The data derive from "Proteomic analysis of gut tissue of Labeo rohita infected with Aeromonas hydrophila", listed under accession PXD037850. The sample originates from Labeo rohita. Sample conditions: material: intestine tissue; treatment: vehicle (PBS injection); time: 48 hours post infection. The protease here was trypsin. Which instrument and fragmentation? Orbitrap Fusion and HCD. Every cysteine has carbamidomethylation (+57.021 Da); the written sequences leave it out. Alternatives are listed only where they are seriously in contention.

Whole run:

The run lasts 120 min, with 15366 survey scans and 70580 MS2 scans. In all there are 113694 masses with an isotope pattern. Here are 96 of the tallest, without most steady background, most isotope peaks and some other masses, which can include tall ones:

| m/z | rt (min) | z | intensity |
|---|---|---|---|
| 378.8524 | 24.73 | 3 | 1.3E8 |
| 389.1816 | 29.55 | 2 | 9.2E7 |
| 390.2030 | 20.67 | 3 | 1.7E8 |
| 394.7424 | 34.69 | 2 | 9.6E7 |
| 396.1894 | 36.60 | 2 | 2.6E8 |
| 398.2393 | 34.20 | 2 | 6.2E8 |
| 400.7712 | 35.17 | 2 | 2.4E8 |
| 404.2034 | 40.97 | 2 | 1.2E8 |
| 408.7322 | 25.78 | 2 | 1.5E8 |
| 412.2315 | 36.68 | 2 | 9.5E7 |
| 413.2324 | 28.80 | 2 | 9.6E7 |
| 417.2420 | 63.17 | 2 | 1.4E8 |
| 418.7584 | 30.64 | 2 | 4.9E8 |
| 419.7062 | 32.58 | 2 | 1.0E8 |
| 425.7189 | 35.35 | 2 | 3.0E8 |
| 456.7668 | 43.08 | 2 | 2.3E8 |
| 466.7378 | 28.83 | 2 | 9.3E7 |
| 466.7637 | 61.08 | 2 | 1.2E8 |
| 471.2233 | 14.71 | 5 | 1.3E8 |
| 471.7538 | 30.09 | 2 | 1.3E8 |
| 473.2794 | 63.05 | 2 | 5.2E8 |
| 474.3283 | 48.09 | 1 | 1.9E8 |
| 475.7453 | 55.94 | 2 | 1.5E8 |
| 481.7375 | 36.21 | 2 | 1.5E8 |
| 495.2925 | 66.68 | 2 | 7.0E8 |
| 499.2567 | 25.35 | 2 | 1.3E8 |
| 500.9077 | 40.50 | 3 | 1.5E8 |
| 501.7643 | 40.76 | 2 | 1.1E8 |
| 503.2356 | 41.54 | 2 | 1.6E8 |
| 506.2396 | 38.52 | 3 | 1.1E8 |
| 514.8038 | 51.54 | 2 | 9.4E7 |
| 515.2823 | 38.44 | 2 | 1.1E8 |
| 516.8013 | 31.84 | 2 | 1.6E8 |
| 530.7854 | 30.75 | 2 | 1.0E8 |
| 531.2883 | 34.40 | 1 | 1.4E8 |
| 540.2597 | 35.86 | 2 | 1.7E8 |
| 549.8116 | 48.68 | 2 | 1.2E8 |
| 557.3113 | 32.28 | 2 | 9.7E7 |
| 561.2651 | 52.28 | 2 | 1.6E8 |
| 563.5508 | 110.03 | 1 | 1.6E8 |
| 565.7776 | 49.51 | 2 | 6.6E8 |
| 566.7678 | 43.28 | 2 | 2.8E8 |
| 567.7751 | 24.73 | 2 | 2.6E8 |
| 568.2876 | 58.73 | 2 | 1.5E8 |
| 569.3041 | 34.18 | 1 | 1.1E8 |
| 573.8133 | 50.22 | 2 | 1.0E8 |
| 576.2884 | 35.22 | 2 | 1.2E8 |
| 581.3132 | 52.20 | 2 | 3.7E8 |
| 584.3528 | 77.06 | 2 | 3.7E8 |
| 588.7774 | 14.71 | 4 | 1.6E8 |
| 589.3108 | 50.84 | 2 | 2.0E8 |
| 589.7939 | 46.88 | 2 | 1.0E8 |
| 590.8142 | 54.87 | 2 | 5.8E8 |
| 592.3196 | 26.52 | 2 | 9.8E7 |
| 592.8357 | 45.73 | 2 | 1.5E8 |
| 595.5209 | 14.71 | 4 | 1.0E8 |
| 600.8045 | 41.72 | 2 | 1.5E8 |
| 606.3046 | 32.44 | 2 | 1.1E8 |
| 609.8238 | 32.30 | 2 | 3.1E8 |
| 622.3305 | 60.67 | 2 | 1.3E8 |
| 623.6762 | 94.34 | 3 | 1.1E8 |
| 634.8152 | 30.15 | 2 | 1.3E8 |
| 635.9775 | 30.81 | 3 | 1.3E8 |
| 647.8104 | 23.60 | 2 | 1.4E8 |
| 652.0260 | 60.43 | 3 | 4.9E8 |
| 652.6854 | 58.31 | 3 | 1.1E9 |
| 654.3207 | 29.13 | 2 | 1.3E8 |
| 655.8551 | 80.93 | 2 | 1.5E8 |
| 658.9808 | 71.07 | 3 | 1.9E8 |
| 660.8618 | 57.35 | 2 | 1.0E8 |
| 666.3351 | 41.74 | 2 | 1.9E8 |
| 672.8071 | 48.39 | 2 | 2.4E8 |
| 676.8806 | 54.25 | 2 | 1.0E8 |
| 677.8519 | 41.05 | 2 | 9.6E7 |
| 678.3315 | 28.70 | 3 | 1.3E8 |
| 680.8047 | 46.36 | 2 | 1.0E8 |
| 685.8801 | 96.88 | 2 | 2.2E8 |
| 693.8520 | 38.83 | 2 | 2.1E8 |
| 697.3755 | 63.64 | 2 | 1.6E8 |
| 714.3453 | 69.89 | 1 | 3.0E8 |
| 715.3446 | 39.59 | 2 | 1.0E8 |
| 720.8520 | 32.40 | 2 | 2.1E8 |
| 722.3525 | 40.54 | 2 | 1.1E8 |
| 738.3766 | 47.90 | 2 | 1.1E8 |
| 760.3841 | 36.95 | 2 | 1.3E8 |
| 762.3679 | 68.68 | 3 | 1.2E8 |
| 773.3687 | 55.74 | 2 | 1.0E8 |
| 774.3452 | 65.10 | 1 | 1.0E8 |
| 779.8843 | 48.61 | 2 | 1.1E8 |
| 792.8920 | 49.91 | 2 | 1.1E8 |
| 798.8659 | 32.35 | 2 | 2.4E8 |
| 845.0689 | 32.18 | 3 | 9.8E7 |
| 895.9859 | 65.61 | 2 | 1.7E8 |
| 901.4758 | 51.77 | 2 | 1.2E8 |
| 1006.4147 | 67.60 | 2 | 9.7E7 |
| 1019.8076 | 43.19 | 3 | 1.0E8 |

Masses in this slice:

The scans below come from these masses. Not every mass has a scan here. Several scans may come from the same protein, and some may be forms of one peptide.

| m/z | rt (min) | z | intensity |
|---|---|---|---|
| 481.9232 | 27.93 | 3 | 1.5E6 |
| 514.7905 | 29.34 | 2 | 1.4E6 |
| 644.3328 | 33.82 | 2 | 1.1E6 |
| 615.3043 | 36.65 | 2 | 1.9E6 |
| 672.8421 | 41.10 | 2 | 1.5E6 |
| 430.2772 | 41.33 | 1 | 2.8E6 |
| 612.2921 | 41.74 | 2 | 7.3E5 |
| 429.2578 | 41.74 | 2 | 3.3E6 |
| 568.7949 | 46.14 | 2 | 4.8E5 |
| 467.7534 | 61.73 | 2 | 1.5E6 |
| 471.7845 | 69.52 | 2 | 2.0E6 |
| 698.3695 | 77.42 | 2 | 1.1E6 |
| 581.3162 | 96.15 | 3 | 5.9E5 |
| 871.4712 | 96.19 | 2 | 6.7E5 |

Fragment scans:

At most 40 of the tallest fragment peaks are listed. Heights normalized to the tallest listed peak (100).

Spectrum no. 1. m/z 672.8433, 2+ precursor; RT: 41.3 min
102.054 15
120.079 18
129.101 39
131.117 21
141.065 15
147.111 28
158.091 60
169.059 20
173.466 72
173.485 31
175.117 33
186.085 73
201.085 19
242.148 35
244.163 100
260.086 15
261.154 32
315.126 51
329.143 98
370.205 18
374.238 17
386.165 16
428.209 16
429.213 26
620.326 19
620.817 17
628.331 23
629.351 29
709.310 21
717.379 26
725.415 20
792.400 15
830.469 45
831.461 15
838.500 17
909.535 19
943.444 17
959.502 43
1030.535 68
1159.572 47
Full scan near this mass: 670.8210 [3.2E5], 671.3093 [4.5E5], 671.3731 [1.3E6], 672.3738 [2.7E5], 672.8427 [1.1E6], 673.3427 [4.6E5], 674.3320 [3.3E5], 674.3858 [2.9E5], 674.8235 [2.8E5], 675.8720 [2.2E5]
Explained peaks: y1+ = 147.111, y2+ = 261.154, y3+ = 374.238, y6+ = 717.379, y7+ = 830.469, y8+ = 959.502, y9+ = 1030.535, y10+ = 1159.572, b2+ = 186.085, b3+ = 315.126, b4+ = 386.165, y1-H2O+ = 129.101, b2-NH3+ = 169.059, a2+ = 158.091, internal-AE = 201.085, internal-QI = 242.148, internal-AELN = 428.209, imm(E) = 102.054
Best match: NAEAELNTQINK 99%
Source protein: Zinc-binding protein A33 (H4Q32_004326, A0ABQ8MY51)

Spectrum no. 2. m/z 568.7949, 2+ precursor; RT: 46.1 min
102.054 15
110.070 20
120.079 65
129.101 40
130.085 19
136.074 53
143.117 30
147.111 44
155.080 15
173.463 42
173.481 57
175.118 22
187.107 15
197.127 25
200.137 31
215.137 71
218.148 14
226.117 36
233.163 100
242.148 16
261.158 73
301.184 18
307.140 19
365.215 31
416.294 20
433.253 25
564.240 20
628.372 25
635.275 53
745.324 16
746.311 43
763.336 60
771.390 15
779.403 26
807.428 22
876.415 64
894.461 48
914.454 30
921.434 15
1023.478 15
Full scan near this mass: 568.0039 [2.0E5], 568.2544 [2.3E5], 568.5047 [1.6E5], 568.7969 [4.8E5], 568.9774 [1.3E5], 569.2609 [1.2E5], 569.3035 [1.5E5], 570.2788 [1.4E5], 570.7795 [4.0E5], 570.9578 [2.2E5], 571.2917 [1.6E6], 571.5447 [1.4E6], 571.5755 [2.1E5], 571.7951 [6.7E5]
Explained peaks: y1+ = 147.111, y2+ = 307.140, y4+ = 564.240, y5+ = 635.275, y6+ = 763.336, y7+ = 876.415, y8+ = 1023.478, b2+ = 261.158, y1-H2O+ = 129.101, y1-NH3+ = 130.085, y6-H2O+ = 745.324, y6-NH3+ = 746.311, a2+ = 233.163, internal-IQ = 242.148, imm(E) = 102.054, imm(F) = 120.079
Best match: LFIQAEQCK 99%
Source protein: Zinc-binding protein A33 (H4Q32_004326, A0ABQ8MY51)

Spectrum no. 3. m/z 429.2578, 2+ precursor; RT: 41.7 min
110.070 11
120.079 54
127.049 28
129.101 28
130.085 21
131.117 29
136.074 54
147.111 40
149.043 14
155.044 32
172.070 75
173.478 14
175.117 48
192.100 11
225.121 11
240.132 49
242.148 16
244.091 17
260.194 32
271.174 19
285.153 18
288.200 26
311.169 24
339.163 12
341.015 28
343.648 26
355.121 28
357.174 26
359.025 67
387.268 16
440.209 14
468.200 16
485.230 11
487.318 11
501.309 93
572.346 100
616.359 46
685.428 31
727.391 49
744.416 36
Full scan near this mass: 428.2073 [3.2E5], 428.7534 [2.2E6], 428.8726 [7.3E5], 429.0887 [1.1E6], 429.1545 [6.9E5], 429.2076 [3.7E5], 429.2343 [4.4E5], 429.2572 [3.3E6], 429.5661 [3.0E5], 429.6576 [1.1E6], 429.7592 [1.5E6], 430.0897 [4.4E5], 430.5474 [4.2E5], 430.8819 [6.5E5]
Explained peaks: y1+ = 147.111, y2+ = 260.194, y4+ = 487.318, y5+ = 616.359, y6+ = 744.416, b2+ = 242.148, b4+ = 485.230, y1-H2O+ = 129.101, y1-NH3+ = 130.085, y6-NH3+ = 727.391, b2-NH3+ = 225.121, b4-NH3+ = 468.200, internal-ENL-H2O = 339.163, internal-ENL = 357.174
Best match: LQENLLK 99%
Source protein: Zinc-binding protein A33 (H4Q32_004326, A0ABQ8MY51)
Probably co-isolated: GNLANVIR/2 at m/z 428.75, with b2+ = 172.070, y1+ = 175.117, b3+ = 285.153, y2+ = 288.200, y3+ = 387.268, y4+ = 501.309, y5+ = 572.346, y6+ = 685.428

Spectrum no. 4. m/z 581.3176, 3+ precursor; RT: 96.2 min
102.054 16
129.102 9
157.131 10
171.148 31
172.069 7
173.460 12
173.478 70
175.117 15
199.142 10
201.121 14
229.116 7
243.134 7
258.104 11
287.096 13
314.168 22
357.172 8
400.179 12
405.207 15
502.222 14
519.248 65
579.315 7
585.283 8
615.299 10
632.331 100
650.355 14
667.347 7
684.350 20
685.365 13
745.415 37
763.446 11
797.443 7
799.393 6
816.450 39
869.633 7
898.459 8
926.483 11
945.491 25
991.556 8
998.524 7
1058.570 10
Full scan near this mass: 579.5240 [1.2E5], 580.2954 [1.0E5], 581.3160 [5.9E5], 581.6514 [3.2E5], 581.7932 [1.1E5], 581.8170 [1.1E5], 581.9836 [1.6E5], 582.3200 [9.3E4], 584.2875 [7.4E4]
Explained peaks: y1+ = 175.117, y3+ = 405.207, y4+ = 519.248, y5+ = 632.331, y6+ = 745.415, y7+ = 816.450, y8+ = 945.491, y9+ = 1058.570, b2+ = 199.142, b3+ = 314.168, b6+ = 684.350, b8+ = 926.483, y4-NH3+ = 502.222, y5-NH3+ = 615.299, a2+ = 171.148, internal-DL-CO = 201.121, internal-DL = 229.116, internal-EL = 243.134, internal-QE = 258.104, internal-DLQ = 357.172, imm(E) = 102.054
Best match: VVDLQELEAIINTER 99%
Source protein: Zinc-binding protein A33 (H4Q32_004326, A0ABQ8MY51)

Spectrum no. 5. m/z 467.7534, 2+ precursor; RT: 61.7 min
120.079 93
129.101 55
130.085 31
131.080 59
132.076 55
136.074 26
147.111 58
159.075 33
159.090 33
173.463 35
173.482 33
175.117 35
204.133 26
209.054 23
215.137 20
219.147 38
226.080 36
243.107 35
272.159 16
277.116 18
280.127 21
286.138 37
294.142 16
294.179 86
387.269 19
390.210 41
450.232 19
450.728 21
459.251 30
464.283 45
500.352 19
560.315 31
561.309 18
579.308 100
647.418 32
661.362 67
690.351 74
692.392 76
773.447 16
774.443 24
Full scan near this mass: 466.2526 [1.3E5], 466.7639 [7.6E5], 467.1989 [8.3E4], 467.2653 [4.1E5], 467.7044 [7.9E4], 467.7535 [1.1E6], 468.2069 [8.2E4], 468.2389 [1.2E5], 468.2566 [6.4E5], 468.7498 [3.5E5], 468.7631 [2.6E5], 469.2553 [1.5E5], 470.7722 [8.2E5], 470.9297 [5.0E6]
Explained peaks: y1+ = 147.111, y2+ = 294.179, y4+ = 464.283, y5+ = 579.308, y6+ = 692.392, b2+ = 243.107, y1-H2O+ = 129.101, y1-NH3+ = 130.085, b2-NH3+ = 226.080, internal-LDG = 286.138, imm(F) = 120.079
Best match: NQLDGLFK 99%
Source protein: Zinc-binding protein A33 (H4Q32_004326, A0ABQ8MY51)
Probably co-isolated: SAITGLWGK/2 at m/z 466.76, with b2+ = 159.075, y2+ = 204.133, b3+ = 272.159, y3+ = 390.210, y5+ = 560.315, y6+ = 661.362, y7+ = 774.443

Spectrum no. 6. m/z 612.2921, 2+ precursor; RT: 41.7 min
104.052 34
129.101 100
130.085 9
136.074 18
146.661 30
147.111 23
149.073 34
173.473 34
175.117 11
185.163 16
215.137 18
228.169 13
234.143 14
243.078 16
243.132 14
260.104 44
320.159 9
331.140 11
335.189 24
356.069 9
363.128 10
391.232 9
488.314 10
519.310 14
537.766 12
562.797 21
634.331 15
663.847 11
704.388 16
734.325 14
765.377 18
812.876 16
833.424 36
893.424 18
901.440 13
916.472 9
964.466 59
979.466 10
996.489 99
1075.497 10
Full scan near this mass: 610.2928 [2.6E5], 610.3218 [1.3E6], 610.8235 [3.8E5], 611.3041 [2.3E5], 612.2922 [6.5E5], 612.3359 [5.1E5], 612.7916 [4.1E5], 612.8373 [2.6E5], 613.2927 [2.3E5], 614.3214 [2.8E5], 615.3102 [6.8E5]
Explained peaks: y1+ = 147.111, y2+ = 234.143, y3+ = 335.189, y5+ = 519.310, y6+ = 634.331, y7+ = 765.377, y8+ = 893.424, y9+ = 964.466, b2+ = 260.104, b3+ = 331.140, y1-H2O+ = 129.101, y1-NH3+ = 130.085, y10-NH3+ = 1075.497, y10-H2O++ = 537.766, b2-NH3+ = 243.078, imm(M) = 104.052
Best match: MQAQMDAITSK 99%
Source protein: Zinc-binding protein A33 (H4Q32_004326, A0ABQ8MY51)
Probably co-isolated: VKYESELSIR/2 at m/z 612.34, with y1+ = 175.117, b2+ = 228.169, b3+ = 391.232, y4+ = 488.314, y6+ = 704.388, y7+ = 833.424, y8+ = 996.489

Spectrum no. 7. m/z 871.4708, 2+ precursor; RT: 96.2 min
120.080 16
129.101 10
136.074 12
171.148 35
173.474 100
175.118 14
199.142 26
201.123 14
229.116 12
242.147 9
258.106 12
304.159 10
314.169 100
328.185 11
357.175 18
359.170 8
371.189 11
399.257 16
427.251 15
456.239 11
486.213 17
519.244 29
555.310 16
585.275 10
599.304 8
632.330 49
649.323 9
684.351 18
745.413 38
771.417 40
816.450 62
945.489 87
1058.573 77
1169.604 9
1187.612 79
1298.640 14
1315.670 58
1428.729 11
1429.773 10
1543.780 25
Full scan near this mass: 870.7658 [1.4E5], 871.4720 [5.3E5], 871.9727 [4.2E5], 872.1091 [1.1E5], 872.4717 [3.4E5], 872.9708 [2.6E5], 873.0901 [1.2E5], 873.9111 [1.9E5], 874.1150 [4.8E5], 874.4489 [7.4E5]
Same neutral mass as scan 4, in a different charge state and at about the same time. Shared peaks include that scan's b6+, y1+, y4+, y5+, y6+, y7+, y8+ and y9+.
Explained peaks: y1+ = 175.118, y2+ = 304.159, y4+ = 519.244, y5+ = 632.330, y6+ = 745.413, y7+ = 816.450, y8+ = 945.489, y9+ = 1058.573, y10+ = 1187.612, y11+ = 1315.670, y13+ = 1543.780, b2+ = 199.142, b3+ = 314.169, b4+ = 427.251, b5+ = 555.310, b6+ = 684.351, y10-H2O+ = 1169.604, y11-NH3+ = 1298.640, a2+ = 171.148, a4+ = 399.257, internal-DL-CO = 201.123, internal-DL = 229.116, internal-LQ = 242.147, internal-QE = 258.106, internal-VDL = 328.185, internal-DLQ = 357.175, internal-LQE = 371.189, internal-VDLQ = 456.239, internal-DLQE = 486.213
Best match: VVDLQELEAIINTER 99%
Source protein: Zinc-binding protein A33 (H4Q32_004326, A0ABQ8MY51)

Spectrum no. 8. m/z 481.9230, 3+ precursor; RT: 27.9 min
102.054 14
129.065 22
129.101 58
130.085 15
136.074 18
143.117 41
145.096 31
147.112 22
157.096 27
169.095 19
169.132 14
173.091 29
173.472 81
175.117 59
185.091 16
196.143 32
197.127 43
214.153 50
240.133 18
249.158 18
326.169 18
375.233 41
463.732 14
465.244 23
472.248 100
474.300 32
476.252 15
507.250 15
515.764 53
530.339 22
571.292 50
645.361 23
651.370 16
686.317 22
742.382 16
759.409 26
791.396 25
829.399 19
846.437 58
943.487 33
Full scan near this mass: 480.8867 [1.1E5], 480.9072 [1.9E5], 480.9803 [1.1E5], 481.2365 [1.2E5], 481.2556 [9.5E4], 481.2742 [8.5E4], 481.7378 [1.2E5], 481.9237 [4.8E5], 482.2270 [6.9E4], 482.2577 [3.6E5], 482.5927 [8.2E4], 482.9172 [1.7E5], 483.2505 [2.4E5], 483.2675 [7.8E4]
Explained peaks: y1+ = 175.117, y4+ = 530.339, y5+ = 645.361, y6+ = 759.409, y7+ = 846.437, y8+ = 943.487, y8++ = 472.248, y9++ = 515.764, y6-NH3+ = 742.382, y8-NH3++ = 463.732, y9-NH3++ = 507.250, b3-NH3+ = 326.169, a2+ = 214.153, internal-TA-CO = 145.096, internal-SP-CO = 157.096, internal-TA = 173.091, internal-SP = 185.091
Best match: QITASPSNDNLKR 99%
Source protein: Zinc-binding protein A33 (H4Q32_004326, A0ABQ8MY51)

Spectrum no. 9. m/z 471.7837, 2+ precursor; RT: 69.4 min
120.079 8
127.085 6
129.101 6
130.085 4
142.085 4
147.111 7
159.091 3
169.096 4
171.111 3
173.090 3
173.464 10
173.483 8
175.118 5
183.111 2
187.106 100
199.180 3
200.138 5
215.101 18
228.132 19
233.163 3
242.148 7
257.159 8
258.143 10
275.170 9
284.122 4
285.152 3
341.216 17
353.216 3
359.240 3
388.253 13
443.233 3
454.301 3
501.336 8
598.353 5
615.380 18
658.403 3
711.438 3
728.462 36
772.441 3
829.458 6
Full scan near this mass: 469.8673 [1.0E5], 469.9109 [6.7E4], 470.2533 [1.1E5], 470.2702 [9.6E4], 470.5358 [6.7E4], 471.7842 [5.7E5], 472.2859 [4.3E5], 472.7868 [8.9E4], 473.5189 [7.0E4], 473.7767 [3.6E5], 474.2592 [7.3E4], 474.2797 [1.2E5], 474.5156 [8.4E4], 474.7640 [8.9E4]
Explained peaks: y1+ = 147.111, y2+ = 275.170, y3+ = 388.253, y4+ = 501.336, y5+ = 615.380, y6+ = 728.462, b2+ = 215.101, y1-H2O+ = 129.101, y1-NH3+ = 130.085, y2-H2O+ = 257.159, y2-NH3+ = 258.143, y5-NH3+ = 598.353, y6-NH3+ = 711.438, a2+ = 187.106, internal-LN-CO = 200.138, internal-LN = 228.132, internal-LQ = 242.148, internal-LNI = 341.216, internal-LNIL = 454.301
Best match: DVLNILQK 99%
Source protein: Zinc-binding protein A33 (H4Q32_004326, A0ABQ8MY51)

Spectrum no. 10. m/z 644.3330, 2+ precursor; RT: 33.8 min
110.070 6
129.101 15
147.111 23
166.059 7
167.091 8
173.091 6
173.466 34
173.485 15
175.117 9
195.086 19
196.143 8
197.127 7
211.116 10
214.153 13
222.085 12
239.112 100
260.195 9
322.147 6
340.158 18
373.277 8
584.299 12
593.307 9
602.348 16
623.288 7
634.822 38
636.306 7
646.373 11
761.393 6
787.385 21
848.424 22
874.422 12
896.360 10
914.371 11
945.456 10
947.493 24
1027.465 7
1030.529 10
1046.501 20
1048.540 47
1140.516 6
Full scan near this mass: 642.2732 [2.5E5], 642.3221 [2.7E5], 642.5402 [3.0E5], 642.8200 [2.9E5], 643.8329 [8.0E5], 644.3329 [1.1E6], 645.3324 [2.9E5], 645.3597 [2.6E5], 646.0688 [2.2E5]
Explained peaks: y1+ = 147.111, y2+ = 260.195, y7+ = 787.385, y8+ = 874.422, y9+ = 945.456, y10+ = 1046.501, y1-H2O+ = 129.101, a2+ = 214.153
Best match: QITASPSNDNLK 95%
Source protein: Zinc-binding protein A33 (H4Q32_004326, A0ABQ8MY51)
Probably co-isolated: THTVSDGSELIK/2 at m/z 643.83, with b2+ = 239.112, b3+ = 340.158, y3+ = 373.277, y6+ = 646.373, y7+ = 761.393, y8+ = 848.424, b9+ = 914.371, y9+ = 947.493, b10+ = 1027.465, y10+ = 1048.540

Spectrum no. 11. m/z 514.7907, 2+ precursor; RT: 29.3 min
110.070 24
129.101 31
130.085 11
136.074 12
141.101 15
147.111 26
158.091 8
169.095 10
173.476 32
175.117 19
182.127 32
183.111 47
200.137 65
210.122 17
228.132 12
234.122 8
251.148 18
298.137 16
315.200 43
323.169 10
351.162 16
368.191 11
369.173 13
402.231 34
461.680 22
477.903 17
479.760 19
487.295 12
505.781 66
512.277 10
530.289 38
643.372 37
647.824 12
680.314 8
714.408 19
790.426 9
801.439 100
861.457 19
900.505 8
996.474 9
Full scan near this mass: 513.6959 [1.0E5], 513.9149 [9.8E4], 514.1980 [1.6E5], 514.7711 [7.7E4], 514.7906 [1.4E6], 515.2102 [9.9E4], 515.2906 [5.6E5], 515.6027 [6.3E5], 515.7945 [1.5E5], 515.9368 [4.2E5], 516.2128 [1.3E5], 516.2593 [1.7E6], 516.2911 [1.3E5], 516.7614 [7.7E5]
Explained peaks: y1+ = 147.111, y3+ = 315.200, y4+ = 402.231, y5+ = 530.289, y6+ = 643.372, y7+ = 714.408, y8+ = 801.439, y9+ = 900.505, b2+ = 228.132, y1-H2O+ = 129.101, y1-NH3+ = 130.085, y5-H2O+ = 512.277, b2-H2O+ = 210.122, b3-NH3+ = 298.137, b4-H2O+ = 368.191, b4-NH3+ = 369.173, a2+ = 200.137, prec-H2O++ = 505.781, internal-PA-CO = 141.101, internal-PA = 169.095
Best match: QVSAIQSPAK 99%
Source protein: Zinc-binding protein A33 (H4Q32_004326, A0ABQ8MY51)

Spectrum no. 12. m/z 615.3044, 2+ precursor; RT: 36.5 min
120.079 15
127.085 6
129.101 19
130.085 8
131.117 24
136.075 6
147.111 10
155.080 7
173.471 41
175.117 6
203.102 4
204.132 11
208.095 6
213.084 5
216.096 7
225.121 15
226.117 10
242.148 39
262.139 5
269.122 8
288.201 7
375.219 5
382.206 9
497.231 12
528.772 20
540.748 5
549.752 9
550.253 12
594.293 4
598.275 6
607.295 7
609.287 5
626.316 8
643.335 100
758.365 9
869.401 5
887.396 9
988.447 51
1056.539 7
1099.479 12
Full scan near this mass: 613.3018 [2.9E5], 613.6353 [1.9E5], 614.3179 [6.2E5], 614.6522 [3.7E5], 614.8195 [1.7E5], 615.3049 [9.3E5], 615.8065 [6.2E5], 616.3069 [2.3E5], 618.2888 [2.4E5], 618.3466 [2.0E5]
Explained peaks: y1+ = 147.111, y2+ = 262.139, y3+ = 375.219, y6+ = 643.335, y7+ = 758.365, y8+ = 887.396, y9+ = 988.447, b2+ = 242.148, y1-H2O+ = 129.101, y1-NH3+ = 130.085, y6-NH3+ = 626.316, y8-H2O+ = 869.401, y10-NH3+ = 1099.479, y10-H2O++ = 549.752, b2-NH3+ = 225.121, internal-PG-CO = 127.085, internal-PG = 155.080, internal-DP = 213.084, internal-PGN = 269.122, internal-PGNI = 382.206, internal-PGNID = 497.231, y10-H2O++ isotope = 550.253
Best match: LQTEDPGNIDK 99%
Source protein: Zinc-binding protein A33 (H4Q32_004326, A0ABQ8MY51)

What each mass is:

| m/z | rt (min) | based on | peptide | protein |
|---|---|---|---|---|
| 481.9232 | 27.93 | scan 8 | QITASPSNDNLKR | Zinc-binding protein A33 (A0ABQ8MY51) |
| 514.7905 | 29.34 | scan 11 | QVSAIQSPAK | Zinc-binding protein A33 (A0ABQ8MY51) |
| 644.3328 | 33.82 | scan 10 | QITASPSNDNLK | Zinc-binding protein A33 (A0ABQ8MY51) |
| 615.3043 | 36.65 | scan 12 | LQTEDPGNIDK | Zinc-binding protein A33 (A0ABQ8MY51) |
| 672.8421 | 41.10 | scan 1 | NAEAELNTQINK | Zinc-binding protein A33 (A0ABQ8MY51) |
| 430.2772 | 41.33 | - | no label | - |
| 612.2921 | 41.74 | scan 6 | MQAQMDAITSK | Zinc-binding protein A33 (A0ABQ8MY51) |
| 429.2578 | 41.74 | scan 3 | LQENLLK | Zinc-binding protein A33 (A0ABQ8MY51) |
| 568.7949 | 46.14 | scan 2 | LFIQAEQCK | Zinc-binding protein A33 (A0ABQ8MY51) |
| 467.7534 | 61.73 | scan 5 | NQLDGLFK | Zinc-binding protein A33 (A0ABQ8MY51) |
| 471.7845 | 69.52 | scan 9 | DVLNILQK | Zinc-binding protein A33 (A0ABQ8MY51) |
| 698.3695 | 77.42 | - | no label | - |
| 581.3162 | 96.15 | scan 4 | VVDLQELEAIINTER | Zinc-binding protein A33 (A0ABQ8MY51) |
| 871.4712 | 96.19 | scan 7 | VVDLQELEAIINTER | Zinc-binding protein A33 (A0ABQ8MY51) |

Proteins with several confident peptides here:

- Scans 1, 2, 3, 4, 5, 6, 7, 8, 9, 10, 11 and 12: 11 peptides of Zinc-binding protein A33 (H4Q32_004326, A0ABQ8MY51). These scans cover residues 53-93, 194-204, 341-349, 357-368, 393-405, 444-454 and 458-464 of its 1140 residues.